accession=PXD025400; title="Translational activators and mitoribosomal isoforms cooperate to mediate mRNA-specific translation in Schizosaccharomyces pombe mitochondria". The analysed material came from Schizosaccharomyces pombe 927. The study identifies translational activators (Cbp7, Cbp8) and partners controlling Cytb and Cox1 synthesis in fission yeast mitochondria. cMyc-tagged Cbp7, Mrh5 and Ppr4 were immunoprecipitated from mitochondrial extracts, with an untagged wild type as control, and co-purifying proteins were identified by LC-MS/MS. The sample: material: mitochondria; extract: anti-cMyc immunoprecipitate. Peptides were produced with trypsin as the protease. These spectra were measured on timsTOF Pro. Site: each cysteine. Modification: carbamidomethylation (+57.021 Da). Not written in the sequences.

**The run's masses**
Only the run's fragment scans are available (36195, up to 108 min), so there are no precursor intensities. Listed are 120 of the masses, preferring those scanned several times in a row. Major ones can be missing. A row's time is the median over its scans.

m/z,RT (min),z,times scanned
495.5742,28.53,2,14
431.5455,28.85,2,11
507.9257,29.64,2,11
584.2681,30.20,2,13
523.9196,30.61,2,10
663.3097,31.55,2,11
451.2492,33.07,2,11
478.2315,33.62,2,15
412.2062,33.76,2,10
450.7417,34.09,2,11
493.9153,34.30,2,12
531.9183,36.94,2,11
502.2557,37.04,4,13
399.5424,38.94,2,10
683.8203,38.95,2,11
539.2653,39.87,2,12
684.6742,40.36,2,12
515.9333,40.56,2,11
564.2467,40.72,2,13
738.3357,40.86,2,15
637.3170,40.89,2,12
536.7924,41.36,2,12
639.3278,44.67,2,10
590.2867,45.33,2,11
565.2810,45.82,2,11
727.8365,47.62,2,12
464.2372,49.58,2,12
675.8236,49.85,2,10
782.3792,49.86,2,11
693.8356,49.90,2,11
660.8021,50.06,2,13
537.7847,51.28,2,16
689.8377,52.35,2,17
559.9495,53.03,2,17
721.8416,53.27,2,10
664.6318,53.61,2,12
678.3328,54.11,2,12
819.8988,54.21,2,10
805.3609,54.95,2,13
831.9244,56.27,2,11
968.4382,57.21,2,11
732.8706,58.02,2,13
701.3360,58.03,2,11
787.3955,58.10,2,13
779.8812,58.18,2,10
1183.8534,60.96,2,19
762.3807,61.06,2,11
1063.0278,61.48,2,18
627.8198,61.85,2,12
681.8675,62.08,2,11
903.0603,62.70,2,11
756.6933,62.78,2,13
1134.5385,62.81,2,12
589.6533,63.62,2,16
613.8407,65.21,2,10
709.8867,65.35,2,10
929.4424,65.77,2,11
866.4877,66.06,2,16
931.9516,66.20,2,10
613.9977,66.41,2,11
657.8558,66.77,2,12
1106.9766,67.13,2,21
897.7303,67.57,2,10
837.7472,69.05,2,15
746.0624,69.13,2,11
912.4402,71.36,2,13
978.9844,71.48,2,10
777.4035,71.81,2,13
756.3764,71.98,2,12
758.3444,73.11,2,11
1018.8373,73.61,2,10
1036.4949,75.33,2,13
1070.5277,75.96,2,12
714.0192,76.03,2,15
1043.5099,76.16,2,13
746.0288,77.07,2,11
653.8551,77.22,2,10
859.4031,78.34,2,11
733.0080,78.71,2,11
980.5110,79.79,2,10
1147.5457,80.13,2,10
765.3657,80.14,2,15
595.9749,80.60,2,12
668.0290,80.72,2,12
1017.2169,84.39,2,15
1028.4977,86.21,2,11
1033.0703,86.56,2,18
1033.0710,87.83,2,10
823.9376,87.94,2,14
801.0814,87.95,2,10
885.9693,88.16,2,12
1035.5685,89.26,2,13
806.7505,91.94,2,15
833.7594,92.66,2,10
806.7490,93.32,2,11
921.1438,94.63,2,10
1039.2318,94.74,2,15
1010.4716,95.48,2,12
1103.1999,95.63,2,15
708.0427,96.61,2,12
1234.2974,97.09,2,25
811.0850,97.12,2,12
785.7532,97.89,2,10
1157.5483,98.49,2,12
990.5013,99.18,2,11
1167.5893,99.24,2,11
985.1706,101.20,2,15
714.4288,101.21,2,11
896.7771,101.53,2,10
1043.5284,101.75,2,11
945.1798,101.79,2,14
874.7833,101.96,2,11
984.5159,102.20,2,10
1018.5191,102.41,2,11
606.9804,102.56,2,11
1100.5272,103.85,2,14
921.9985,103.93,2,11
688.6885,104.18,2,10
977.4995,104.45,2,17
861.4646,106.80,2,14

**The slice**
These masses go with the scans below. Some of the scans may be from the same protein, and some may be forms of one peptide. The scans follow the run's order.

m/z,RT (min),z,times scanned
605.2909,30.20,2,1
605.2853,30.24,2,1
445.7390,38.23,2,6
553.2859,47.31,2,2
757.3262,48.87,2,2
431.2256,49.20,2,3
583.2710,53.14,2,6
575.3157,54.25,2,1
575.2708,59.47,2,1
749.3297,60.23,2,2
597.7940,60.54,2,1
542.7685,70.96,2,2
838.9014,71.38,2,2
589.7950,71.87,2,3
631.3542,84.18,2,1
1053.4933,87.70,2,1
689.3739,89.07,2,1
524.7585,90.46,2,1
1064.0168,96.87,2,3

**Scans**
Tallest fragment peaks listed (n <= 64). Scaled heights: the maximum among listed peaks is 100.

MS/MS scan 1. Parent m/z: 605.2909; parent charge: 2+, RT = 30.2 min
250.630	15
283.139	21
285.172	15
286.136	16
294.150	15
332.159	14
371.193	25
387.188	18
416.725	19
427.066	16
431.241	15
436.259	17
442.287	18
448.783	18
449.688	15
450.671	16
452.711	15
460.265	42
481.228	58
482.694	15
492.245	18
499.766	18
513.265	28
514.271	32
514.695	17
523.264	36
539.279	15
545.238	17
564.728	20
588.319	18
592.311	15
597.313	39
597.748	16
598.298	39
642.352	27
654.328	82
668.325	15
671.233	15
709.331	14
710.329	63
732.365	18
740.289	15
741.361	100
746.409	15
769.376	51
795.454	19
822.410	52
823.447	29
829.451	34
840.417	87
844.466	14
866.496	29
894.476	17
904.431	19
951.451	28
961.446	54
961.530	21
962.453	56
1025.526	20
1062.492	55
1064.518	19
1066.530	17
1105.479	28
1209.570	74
Best candidate: FTGYSGPHSTR
Confidence in the match: confident
Fragment matches: [(371.193, "y7++"), (452.711, "y8++"), (481.228, "y9++"), (597.313, "y5+"), (654.328, "y6+"), (741.361, "y7+"), (904.431, "y8+"), (961.446, "y9+"), (962.453, "y9+ isotope"), (1062.492, "y10+")]
Apparently also in the isolation window: EKEIADQYGR (2+), giving b3+ 387.188, y4+ 523.264, y7+ 822.410, y8+ 951.451

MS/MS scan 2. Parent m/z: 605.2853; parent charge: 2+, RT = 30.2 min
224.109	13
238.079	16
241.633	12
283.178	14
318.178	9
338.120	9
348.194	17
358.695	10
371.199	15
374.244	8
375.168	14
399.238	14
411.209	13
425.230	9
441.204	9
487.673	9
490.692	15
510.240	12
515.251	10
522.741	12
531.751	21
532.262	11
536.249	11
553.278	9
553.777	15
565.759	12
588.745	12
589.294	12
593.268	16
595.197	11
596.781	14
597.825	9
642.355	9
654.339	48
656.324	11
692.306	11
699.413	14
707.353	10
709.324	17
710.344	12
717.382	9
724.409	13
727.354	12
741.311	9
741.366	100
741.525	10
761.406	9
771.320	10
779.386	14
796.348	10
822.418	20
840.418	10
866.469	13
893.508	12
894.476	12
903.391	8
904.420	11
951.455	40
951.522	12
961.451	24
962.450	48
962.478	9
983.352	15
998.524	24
The same precursor as scan 1 and at about the same time. Recurring here: that scan's y6+, y7+, y8+ and y9+.
Best candidate: FTGYSGPHSTR
Confidence in the match: confident
Fragment matches: [(522.741, "y10-H2O++"), (531.751, "y10++"), (596.781, "prec-NH3++"), (654.339, "y6+"), (692.306, "b7-H2O+"), (741.366, "y7+"), (904.420, "y8+"), (961.451, "y9+")]

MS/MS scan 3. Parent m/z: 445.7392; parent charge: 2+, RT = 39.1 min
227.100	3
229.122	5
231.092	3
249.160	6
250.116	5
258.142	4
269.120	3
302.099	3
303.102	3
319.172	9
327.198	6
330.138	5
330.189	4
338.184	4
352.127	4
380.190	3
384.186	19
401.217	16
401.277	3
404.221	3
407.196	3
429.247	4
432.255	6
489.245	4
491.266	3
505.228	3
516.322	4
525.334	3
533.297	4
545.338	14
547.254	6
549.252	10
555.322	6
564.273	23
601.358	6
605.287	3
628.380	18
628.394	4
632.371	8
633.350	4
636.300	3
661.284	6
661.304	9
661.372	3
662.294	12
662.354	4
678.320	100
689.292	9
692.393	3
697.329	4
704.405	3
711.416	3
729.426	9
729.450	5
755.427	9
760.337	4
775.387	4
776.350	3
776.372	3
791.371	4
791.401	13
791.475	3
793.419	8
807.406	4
Best candidate: VLNYPER
Confidence in the match: confident
Fragment matches: [(327.198, "b3+"), (384.186, "y3-NH3+"), (401.217, "y3+"), (547.254, "y4-NH3+"), (564.273, "y4+"), (661.284, "y5-NH3+"), (678.320, "y5+"), (791.401, "y6+")]

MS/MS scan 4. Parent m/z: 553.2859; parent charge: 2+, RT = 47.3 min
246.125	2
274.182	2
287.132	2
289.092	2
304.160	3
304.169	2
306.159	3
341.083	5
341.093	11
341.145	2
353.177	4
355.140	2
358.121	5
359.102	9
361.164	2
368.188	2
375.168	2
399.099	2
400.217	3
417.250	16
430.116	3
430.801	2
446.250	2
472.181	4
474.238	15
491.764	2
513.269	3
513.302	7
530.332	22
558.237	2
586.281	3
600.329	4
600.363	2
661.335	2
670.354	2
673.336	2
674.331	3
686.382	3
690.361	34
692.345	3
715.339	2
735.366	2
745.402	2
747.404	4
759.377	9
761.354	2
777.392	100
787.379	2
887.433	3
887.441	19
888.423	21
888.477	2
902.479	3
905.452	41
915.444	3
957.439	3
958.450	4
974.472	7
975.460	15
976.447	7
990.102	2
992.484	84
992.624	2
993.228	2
Best candidate: ISQSCLLER
Confidence in the match: confident
Fragment matches: [(287.132, "y2-NH3+"), (304.160, "y2+"), (400.217, "y3-NH3+"), (417.250, "y3+"), (474.238, "internal SCLL"), (513.302, "y4-NH3+"), (530.332, "y4+"), (558.237, "b5-H2O+"), (673.336, "y5-NH3+"), (690.361, "y5+"), (759.377, "y6-H2O+"), (777.392, "y6+"), (887.441, "y7-H2O+"), (888.423, "y7-NH3+"), (905.452, "y7+"), (974.472, "y8-H2O+"), (975.460, "y8-NH3+"), (992.484, "y8+")]

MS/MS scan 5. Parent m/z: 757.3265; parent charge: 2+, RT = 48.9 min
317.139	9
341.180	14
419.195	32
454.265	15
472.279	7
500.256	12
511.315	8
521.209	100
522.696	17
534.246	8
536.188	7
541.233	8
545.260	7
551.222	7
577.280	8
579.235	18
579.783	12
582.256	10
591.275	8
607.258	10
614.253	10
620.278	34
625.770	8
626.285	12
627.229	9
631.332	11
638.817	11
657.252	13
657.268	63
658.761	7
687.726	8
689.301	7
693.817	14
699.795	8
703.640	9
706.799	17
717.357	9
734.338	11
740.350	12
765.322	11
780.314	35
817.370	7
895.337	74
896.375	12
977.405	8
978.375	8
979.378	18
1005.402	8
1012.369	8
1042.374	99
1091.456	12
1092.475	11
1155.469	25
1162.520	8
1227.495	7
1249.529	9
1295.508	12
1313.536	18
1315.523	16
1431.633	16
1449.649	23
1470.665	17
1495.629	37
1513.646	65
Best candidate: TVSALM(+15.99)DCVGCER
Confidence in the match: confident
Fragment matches: [(341.180, "b4-H2O+"), (419.195, "internal SALM(+15.99)"), (454.265, "b5-H2O+"), (472.279, "b5+"), (521.209, "y4+"), (536.188, "internal LM(+15.99)DC"), (620.278, "y5+"), (657.268, "y11++"), (706.799, "y12++"), (734.338, "b7+"), (780.314, "y6+"), (895.337, "y7+"), (978.375, "y8-CH4SO+"), (1042.374, "y8+"), (1091.456, "y9-CH4SO+"), (1155.469, "y9+"), (1249.529, "y11-CH4SO+"), (1295.508, "y11-H2O+"), (1313.536, "y11+"), (1513.646, "prec+")]

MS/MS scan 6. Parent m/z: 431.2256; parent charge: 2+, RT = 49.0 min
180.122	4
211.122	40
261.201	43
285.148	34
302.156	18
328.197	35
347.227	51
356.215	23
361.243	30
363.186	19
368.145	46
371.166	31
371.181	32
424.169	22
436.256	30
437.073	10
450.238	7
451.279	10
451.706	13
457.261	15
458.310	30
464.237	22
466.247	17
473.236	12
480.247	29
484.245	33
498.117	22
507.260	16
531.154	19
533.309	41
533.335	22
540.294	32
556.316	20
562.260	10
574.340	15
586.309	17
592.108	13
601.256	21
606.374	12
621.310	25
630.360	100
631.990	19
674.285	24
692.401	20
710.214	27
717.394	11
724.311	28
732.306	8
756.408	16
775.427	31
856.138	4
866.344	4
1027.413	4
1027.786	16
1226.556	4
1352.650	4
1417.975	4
Best candidate: SGSPWSIK
Confidence in the match: confident
Fragment matches: [(347.227, "y3+"), (533.309, "y4+"), (630.360, "y5+"), (717.394, "y6+"), (756.408, "y7-H2O+")]

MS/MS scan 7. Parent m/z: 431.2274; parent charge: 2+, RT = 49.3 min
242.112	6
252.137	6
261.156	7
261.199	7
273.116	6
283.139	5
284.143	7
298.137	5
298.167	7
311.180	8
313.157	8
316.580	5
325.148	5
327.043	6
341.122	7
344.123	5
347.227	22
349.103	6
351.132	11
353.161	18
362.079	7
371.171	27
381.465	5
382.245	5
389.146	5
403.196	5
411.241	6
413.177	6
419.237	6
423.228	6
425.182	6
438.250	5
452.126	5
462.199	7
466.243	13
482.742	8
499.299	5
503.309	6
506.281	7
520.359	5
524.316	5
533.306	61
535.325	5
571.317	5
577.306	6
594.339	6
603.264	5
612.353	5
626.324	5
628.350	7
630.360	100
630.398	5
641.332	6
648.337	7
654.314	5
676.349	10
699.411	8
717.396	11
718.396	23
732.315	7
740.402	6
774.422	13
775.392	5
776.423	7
The same precursor as scan 6 and at about the same time. Recurring here: scan 6's y3+, y4+, y5+ and y6+.
Best candidate: SGSPWSIK
Confidence in the match: confident
Fragment matches: [(242.112, "internal GSP"), (347.227, "y3+"), (353.161, "internal SPW-H2O"), (371.171, "internal SPW"), (533.306, "y4+"), (612.353, "y5-H2O+"), (630.360, "y5+"), (717.396, "y6+"), (774.422, "y7+")]

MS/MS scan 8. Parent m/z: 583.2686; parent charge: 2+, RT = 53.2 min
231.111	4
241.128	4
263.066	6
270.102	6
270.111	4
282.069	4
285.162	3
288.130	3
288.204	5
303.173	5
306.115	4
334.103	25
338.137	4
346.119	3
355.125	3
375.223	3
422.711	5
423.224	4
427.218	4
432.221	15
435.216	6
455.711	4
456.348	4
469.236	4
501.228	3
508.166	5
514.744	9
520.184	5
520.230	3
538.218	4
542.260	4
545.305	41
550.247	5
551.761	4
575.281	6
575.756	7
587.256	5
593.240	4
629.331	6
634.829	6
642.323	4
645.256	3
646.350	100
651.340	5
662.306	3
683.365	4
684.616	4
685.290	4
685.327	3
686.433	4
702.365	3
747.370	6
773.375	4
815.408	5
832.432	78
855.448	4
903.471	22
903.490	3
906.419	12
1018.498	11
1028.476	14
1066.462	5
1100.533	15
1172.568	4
Best candidate: M(+15.99)DAWTLEQR
Confidence in the match: confident
Fragment matches: [(263.066, "b2+"), (270.111, "b3-CH4SO+"), (303.173, "y2+"), (306.115, "a3+"), (334.103, "b3+"), (432.221, "y3+"), (501.228, "y8-NH3++"), (520.184, "b4+"), (545.305, "y4+"), (629.331, "y5-NH3+"), (646.350, "y5+"), (815.408, "y6-NH3+"), (832.432, "y6+"), (903.471, "y7+"), (1018.498, "y8+")]

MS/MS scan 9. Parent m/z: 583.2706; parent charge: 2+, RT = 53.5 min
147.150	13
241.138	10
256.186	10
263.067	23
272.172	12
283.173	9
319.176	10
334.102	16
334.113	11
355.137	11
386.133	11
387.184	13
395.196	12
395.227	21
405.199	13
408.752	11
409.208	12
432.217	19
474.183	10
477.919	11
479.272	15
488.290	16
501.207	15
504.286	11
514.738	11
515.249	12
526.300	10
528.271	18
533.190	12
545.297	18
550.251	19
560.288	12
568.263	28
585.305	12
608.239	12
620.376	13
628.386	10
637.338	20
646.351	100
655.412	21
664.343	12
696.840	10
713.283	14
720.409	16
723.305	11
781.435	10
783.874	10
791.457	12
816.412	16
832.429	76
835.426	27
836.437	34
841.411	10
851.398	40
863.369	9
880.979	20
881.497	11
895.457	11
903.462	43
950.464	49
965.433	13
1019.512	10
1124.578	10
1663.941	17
Same precursor as scan 8 and at about the same time. Shared peaks include scan 8's b2+, b3+, y3+, y4+, y5+, y6+ and y7+.
Best candidate: M(+15.99)DAWTLEQR
Confidence in the match: confident
Fragment matches: [(263.067, "b2+"), (334.102, "b3+"), (432.217, "y3+"), (528.271, "y4-NH3+"), (545.297, "y4+"), (646.351, "y5+"), (832.429, "y6+"), (863.369, "b7+"), (903.462, "y7+")]

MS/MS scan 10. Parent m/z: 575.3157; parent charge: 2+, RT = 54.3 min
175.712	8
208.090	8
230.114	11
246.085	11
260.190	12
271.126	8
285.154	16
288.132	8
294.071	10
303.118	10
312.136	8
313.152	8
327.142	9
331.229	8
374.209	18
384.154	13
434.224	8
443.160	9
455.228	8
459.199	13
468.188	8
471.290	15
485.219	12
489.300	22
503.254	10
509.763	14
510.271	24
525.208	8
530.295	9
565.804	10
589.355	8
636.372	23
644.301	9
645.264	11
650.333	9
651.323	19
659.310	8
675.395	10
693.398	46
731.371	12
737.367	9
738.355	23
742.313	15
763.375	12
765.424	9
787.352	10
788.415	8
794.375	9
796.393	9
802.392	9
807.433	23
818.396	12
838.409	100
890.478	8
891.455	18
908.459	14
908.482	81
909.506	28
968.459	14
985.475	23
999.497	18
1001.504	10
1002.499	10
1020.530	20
Best candidate: IQTNGFGTALK
Confidence in the match: confident
Fragment matches: [(230.114, "internal GTA"), (331.229, "y3+"), (471.290, "y5-H2O+"), (489.300, "y5+"), (509.763, "y10-H2O++"), (510.271, "y10-NH3++"), (636.372, "y6+"), (644.301, "b6-NH3+"), (675.395, "y7-H2O+"), (693.398, "y7+"), (807.433, "y8+"), (890.478, "y9-H2O+"), (891.455, "y9-NH3+"), (908.482, "y9+")]

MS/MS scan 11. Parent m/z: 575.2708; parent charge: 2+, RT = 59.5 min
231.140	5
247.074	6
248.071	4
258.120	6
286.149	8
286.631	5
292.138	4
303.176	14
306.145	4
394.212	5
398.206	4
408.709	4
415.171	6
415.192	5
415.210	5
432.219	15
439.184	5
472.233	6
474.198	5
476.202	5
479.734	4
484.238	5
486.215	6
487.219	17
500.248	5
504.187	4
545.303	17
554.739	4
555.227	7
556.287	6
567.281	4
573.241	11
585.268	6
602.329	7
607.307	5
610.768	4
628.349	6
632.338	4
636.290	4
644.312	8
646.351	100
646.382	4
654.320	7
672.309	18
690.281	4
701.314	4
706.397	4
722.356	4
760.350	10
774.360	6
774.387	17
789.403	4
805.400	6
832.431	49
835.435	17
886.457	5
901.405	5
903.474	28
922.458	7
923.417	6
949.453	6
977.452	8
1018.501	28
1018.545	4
Relative to scan 8, this peptide measures about 16.00 Da lighter. Shared peaks include that scan's y2+, y3+, y4+, y5+, y6+, y7+ and y8+. Shifted by that mass: that scan's b2+ to 247.074, b4+ to 504.187.
Best candidate: MDAWTLEQR
Confidence in the match: confident
Fragment matches: [(247.074, "b2+"), (286.149, "y2-NH3+"), (303.176, "y2+"), (415.192, "y3-NH3+"), (432.219, "y3+"), (474.198, "internal DAWT"), (504.187, "b4+"), (545.303, "y4+"), (646.351, "y5+"), (832.431, "y6+"), (903.474, "y7+"), (1018.501, "y8+")]

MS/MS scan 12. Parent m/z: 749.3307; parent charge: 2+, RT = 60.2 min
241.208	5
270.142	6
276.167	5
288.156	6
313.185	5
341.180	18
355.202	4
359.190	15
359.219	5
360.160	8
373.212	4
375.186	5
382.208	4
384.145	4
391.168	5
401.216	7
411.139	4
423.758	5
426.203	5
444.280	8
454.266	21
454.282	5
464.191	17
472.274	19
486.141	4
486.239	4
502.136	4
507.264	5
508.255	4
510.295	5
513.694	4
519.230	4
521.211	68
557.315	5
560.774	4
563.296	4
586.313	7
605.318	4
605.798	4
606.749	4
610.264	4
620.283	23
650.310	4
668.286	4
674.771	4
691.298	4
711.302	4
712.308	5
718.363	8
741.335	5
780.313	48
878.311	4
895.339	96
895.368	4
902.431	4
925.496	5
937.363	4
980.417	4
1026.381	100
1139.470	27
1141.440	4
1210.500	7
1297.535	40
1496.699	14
Compared with scan 5, the neutral mass is about 15.99 Da lighter. Recurring here: scan 5's b5+, y4+, y5+, y6+ and y7+. Moved by the same mass: scan 5's y8+ to 1026.381, y9+ to 1139.470, y11+ to 1297.535.
Best candidate: TVSALMDCVGCER
Confidence in the match: confident
Fragment matches: [(270.142, "b3-H2O+"), (288.156, "b3+"), (341.180, "b4-H2O+"), (359.190, "b4+"), (360.160, "internal LMD"), (444.280, "a5+"), (454.266, "b5-H2O+"), (464.191, "y3+"), (472.274, "b5+"), (513.694, "y8++"), (521.211, "y4+"), (620.283, "y5+"), (780.313, "y6+"), (878.311, "y7-NH3+"), (895.339, "y7+"), (1026.381, "y8+"), (1139.470, "y9+"), (1210.500, "y10+"), (1297.535, "y11+")]

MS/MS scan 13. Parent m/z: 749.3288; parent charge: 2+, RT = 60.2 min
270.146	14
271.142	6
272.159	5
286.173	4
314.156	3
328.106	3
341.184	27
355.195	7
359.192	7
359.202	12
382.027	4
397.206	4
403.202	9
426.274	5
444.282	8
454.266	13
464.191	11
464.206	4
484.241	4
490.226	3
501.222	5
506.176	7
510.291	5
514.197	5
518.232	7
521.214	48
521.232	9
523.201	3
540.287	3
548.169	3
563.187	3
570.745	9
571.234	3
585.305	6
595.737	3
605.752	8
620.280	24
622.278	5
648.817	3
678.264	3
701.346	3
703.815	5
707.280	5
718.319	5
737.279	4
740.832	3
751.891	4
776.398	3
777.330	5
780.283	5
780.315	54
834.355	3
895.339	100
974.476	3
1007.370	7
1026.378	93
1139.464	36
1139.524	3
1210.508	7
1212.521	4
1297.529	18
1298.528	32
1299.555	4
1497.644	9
The same precursor as scan 12 and at about the same time. Recurring here: that scan's y4+, y5+, y6+, y7+, y8+, y9+, y10+ and y11+.
Best candidate: TVSALMDCVGCER
Confidence in the match: confident
Fragment matches: [(270.146, "b3-H2O+"), (272.159, "internal SAL"), (341.184, "b4-H2O+"), (359.192, "b4+"), (403.202, "internal SALM"), (454.266, "b5-H2O+"), (464.191, "y3+"), (506.176, "internal MDCV"), (521.214, "y4+"), (585.305, "b6-H2O+"), (605.752, "y10++"), (620.280, "y5+"), (780.315, "y6+"), (895.339, "y7+"), (1026.378, "y8+"), (1139.464, "y9+"), (1210.508, "y10+"), (1297.529, "y11+"), (1497.644, "prec+")]

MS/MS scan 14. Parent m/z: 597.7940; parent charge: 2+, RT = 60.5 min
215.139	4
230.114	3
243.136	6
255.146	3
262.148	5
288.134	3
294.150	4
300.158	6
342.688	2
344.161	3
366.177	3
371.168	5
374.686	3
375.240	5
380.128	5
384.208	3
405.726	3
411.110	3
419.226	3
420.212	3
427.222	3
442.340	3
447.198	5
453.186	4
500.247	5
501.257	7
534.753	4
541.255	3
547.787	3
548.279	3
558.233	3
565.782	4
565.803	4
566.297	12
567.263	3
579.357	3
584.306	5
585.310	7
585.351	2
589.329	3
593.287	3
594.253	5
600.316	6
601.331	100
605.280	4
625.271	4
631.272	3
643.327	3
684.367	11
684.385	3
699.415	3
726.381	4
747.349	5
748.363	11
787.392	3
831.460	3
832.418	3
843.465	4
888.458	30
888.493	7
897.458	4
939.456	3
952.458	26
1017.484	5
Best candidate: LEGFM(+15.99)PELSR
Confidence in the match: confident
Fragment matches: [(215.139, "a2+"), (243.136, "b2+"), (262.148, "y2+"), (300.158, "b3+"), (342.688, "y6-CH4SO++"), (366.177, "y6-NH3++"), (374.686, "y6++"), (375.240, "y3+"), (427.222, "internal PELS"), (541.255, "y9++"), (584.306, "y5-NH3+"), (594.253, "b5+"), (601.331, "y5+"), (684.367, "y6-CH4SO+"), (748.363, "y6+"), (888.458, "y8-CH4SO+"), (952.458, "y8+")]

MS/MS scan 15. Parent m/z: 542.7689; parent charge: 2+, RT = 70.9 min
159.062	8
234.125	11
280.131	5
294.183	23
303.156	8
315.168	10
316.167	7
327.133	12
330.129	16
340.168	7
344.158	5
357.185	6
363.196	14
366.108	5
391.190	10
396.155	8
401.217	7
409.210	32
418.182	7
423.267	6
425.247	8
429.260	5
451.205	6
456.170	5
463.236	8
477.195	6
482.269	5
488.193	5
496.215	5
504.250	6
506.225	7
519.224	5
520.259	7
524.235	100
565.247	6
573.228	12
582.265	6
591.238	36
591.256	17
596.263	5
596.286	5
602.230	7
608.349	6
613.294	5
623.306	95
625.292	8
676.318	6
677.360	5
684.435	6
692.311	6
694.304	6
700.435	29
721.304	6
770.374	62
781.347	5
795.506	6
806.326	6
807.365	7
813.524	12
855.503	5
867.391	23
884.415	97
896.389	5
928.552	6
Best candidate: SINFVDDFK
Confidence in the match: confident
Fragment matches: [(294.183, "y2+"), (315.168, "b3+"), (330.129, "internal VDD"), (409.210, "y3+"), (506.225, "y4-H2O+"), (524.235, "y4+"), (623.306, "y5+"), (770.374, "y6+"), (867.391, "y7-NH3+"), (884.415, "y7+")]

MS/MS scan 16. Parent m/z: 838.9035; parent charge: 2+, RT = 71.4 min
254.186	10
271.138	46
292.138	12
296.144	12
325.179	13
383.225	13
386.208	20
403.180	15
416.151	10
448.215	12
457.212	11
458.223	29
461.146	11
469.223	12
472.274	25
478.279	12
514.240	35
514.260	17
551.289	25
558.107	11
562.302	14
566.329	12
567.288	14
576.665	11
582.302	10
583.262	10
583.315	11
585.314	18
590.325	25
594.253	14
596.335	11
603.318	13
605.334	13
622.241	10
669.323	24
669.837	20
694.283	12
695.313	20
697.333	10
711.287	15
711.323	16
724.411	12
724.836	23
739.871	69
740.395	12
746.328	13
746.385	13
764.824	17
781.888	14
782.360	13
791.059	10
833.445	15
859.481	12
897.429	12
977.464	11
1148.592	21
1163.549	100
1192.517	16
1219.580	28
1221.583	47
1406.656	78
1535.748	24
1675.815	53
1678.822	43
Best candidate: NGVWGPNLQCFQEK
Confidence in the match: fairly confident
Fragment matches: [(271.138, "b3+"), (386.208, "y3-H2O+"), (457.212, "b4+"), (514.240, "b5+"), (551.289, "y4+"), (694.283, "y5-NH3+"), (695.313, "y11-NH3++"), (711.323, "y5+"), (781.888, "y13++"), (1163.549, "y9+"), (1406.656, "y11+")]

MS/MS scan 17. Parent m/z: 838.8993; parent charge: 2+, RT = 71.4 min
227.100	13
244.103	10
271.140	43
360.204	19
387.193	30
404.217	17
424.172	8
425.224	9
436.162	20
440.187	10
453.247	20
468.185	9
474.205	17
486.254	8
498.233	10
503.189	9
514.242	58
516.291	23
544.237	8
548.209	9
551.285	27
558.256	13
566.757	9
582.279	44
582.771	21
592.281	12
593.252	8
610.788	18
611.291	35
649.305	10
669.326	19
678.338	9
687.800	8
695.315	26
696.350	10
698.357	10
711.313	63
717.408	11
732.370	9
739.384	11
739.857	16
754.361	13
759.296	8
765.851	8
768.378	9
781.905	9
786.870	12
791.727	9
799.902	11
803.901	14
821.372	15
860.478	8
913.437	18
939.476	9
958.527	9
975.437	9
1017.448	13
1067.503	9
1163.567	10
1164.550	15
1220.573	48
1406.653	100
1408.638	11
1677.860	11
Same precursor as scan 16 and at about the same time. Shared peaks include scan 16's b3+, b5+, y4+, y5+ and y11+.
Best candidate: NGVWGPNLQCFQEK
Confidence in the match: confident
Fragment matches: [(271.140, "b3+"), (404.217, "y3+"), (436.162, "internal QCF"), (453.247, "internal PNLQ"), (514.242, "b5+"), (551.285, "y4+"), (582.279, "y9++"), (610.788, "y10++"), (611.291, "b6+"), (695.315, "y11-NH3++"), (711.313, "y5+"), (1220.573, "y10+"), (1406.653, "y11+")]

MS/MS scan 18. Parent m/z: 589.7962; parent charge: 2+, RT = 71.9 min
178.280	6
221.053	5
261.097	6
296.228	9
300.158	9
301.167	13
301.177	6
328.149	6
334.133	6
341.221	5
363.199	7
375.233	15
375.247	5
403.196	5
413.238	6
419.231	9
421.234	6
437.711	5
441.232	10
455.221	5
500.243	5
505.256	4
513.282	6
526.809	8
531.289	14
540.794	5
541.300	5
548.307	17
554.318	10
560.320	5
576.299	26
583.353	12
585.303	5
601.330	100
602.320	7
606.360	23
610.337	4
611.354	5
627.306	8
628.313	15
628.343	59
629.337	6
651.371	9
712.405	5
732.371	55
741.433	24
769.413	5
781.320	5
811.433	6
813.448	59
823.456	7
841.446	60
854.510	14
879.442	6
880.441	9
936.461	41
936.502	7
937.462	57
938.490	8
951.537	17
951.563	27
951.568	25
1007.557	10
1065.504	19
Relative to scan 14, this peptide measures about 16.00 Da lighter. Shared peaks include that scan's b3+, y3+ and y5+. Shifted by that mass: scan 14's y6+ to 732.371, y8+ to 936.461.
Best candidate: LEGFMPELSR
Confidence in the match: confident
Fragment matches: [(300.158, "b3+"), (301.167, "y5++"), (375.233, "y3+"), (601.330, "y5+"), (732.371, "y6+"), (879.442, "y7+"), (936.461, "y8+"), (1065.504, "y9+")]

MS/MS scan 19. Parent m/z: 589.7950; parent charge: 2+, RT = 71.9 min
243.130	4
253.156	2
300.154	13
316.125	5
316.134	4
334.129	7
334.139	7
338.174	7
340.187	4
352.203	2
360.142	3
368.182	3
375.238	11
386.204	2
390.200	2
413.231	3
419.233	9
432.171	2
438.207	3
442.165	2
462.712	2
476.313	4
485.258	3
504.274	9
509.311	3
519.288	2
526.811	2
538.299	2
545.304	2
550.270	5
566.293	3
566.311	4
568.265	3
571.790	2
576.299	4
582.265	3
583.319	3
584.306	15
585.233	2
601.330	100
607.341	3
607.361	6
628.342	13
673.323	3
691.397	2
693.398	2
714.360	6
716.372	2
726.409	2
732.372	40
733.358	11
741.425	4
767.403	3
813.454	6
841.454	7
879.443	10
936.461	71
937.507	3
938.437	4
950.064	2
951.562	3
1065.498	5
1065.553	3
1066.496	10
The same precursor as scan 18 and at about the same time. Recurring here: scan 18's b3+, y3+, y5+, y6+, y7+, y8+ and y9+.
Best candidate: LEGFMPELSR
Confidence in the match: confident
Fragment matches: [(243.130, "b2+"), (300.154, "b3+"), (334.139, "internal EGF"), (340.187, "internal PEL"), (375.238, "y3+"), (504.274, "y4+"), (583.319, "y5-H2O+"), (584.306, "y5-NH3+"), (601.330, "y5+"), (714.360, "y6-H2O+"), (732.372, "y6+"), (879.443, "y7+"), (936.461, "y8+"), (1065.498, "y9+")]

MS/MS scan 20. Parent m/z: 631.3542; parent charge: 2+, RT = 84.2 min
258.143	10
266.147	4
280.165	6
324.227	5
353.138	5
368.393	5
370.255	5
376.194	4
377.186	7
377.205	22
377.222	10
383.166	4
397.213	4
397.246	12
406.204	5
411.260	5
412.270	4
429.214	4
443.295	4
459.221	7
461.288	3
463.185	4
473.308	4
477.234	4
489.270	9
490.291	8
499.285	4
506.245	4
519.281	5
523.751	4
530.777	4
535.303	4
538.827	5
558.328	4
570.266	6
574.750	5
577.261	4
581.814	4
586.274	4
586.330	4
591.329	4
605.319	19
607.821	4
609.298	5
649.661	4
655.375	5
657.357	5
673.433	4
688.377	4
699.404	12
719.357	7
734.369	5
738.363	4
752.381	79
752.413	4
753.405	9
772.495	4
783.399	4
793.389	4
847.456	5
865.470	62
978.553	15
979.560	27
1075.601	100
Best candidate: VSPLLFDLTEK
Confidence in the match: confident
Fragment matches: [(258.143, "y2-H2O+"), (266.147, "b3-H2O+"), (324.227, "internal PLL"), (377.205, "y3+"), (397.246, "b4+"), (411.260, "internal SPLL"), (477.234, "internal FDLT"), (489.270, "internal LLFD"), (490.291, "y4+"), (581.814, "y10++"), (586.330, "internal PLLFD"), (605.319, "y5+"), (734.369, "y6-H2O+"), (752.381, "y6+"), (847.456, "y7-H2O+"), (865.470, "y7+"), (978.553, "y8+"), (1075.601, "y9+")]

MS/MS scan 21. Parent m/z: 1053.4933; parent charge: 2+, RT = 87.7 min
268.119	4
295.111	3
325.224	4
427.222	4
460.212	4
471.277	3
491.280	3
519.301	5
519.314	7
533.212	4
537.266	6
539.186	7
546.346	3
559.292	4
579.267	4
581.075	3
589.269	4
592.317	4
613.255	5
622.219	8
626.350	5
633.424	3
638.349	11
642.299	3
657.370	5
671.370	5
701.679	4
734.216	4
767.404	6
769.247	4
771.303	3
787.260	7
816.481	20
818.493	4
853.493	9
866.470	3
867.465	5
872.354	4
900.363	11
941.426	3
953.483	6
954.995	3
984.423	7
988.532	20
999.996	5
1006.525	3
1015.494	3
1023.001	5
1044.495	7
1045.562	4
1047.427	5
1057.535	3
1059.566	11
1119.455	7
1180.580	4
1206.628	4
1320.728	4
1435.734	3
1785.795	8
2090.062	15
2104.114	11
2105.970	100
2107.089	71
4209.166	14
Best candidate: M(+15.99)FDETM(+15.99)LFAGDPSISTALK
Confidence in the match: fairly confident
Fragment matches: [(295.111, "b2+"), (519.314, "y5+"), (539.186, "b4+"), (622.219, "b5-H2O+"), (769.247, "b6-H2O+"), (787.260, "b6+"), (816.481, "y8+"), (988.532, "y10+"), (1044.495, "prec-H2O++"), (1047.427, "b8+"), (1059.566, "y11+"), (1206.628, "y12+"), (2105.970, "prec+")]

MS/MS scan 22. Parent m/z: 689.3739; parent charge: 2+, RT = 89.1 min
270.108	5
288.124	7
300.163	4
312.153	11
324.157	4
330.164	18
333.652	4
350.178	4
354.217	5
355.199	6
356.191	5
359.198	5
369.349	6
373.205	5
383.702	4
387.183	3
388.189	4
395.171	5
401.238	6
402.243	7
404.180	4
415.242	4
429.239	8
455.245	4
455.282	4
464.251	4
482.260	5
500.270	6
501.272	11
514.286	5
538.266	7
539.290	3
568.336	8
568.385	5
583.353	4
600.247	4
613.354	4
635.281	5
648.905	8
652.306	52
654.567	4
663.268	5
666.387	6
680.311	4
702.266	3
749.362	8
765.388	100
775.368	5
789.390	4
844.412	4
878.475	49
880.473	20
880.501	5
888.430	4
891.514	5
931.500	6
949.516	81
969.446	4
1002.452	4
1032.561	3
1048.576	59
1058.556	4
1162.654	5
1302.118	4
Best candidate: SEIVALINTFDR
Confidence in the match: confident
Fragment matches: [(312.153, "b3-H2O+"), (330.164, "b3+"), (401.238, "a4+"), (429.239, "b4+"), (482.260, "b5-H2O+"), (500.270, "b5+"), (538.266, "y4+"), (613.354, "b6+"), (635.281, "y5-NH3+"), (652.306, "y5+"), (765.388, "y6+"), (878.475, "y7+"), (931.500, "y8-H2O+"), (949.516, "y8+"), (1048.576, "y9+")]

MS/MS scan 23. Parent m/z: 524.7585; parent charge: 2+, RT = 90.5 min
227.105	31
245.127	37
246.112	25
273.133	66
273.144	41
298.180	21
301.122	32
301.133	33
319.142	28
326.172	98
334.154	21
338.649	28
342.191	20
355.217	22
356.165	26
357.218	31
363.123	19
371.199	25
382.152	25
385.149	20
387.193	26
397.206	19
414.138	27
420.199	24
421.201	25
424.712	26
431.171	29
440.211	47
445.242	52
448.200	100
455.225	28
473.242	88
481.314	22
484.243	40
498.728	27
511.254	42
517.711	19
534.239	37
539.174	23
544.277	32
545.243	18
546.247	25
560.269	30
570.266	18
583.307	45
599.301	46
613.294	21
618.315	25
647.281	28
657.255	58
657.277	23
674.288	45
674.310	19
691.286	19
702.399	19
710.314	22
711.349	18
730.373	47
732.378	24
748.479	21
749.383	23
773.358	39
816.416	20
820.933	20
Best candidate: NWFPEVASV
Confidence in the match: fairly confident
Fragment matches: [(273.133, "a2+"), (301.133, "b2+"), (357.218, "y4-H2O+"), (397.206, "internal PEVA"), (420.199, "a3+"), (431.171, "b3-NH3+"), (448.200, "b3+"), (545.243, "b4+"), (583.307, "y6-H2O+"), (657.277, "b5-NH3+"), (674.288, "b5+"), (730.373, "y7-H2O+"), (773.358, "b6+")]

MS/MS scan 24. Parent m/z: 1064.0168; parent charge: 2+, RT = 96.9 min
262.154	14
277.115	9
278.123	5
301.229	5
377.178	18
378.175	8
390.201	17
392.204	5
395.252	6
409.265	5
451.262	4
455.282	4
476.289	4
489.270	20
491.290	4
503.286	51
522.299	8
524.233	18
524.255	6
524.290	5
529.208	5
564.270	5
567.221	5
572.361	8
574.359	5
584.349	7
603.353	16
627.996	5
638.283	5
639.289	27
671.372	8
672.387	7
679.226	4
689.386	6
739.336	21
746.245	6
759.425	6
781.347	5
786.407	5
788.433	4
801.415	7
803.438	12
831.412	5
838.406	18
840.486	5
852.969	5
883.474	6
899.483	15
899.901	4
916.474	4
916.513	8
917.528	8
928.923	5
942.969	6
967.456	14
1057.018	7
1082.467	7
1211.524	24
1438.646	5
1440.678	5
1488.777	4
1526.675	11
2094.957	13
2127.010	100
Best candidate: ILFEVSNIEDEVTNFDSR
Confidence in the match: confident
Fragment matches: [(262.154, "y2+"), (377.178, "y3+"), (390.201, "internal LFE"), (489.270, "internal LFEV"), (503.286, "b4+"), (524.255, "y4+"), (584.349, "b5-H2O+"), (638.283, "y5+"), (671.372, "b6-H2O+"), (689.386, "b6+"), (739.336, "y6+"), (786.407, "b7-NH3+"), (803.438, "b7+"), (838.406, "y7+"), (899.483, "b8-NH3+"), (916.513, "b8+"), (967.456, "y8+"), (1082.467, "y9+"), (1211.524, "y10+"), (1438.646, "y12+")]

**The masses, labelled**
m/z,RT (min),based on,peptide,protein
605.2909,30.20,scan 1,FTGYSGPHSTR,ero12
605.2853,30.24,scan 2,FTGYSGPHSTR,ero12
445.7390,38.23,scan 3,VLNYPER,ero12
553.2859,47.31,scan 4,ISQSCLLER,ero12
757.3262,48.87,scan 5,TVSALM(+15.99)DCVGCER,ero12
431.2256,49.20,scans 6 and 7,SGSPWSIK,ero12
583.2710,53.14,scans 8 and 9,M(+15.99)DAWTLEQR,ero12
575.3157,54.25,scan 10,IQTNGFGTALK,ero12
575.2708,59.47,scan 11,MDAWTLEQR,ero12
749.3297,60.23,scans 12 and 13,TVSALMDCVGCER,ero12
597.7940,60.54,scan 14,LEGFM(+15.99)PELSR,ero12
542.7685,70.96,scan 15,SINFVDDFK,ero12
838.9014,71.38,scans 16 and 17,NGVWGPNLQCFQEK,ero12
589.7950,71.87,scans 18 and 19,LEGFMPELSR,ero12
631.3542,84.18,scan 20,VSPLLFDLTEK,ero12
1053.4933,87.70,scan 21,M(+15.99)FDETM(+15.99)LFAGDPSISTALK,ero12
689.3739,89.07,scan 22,SEIVALINTFDR,ero12
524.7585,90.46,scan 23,NWFPEVASV,ero12
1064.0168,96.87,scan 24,ILFEVSNIEDEVTNFDSR,ero12

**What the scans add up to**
- Scans 1, 2, 3, 4, 5, 6, 7, 8, 9, 10, 11, 12, 13, 14, 15, 16, 17, 18, 19, 20, 21, 22, 23 and 24: 15 peptides of ERO1-like protein 2 (ero12, Q9Y7P1). These scans cover residues 30-37, 62-72, 125-134, 150-158, 189-199, 243-251, 277-297, 352-370, 379-391, 398-426, 435-446, 450-458 and 559-567 of its 567 residues.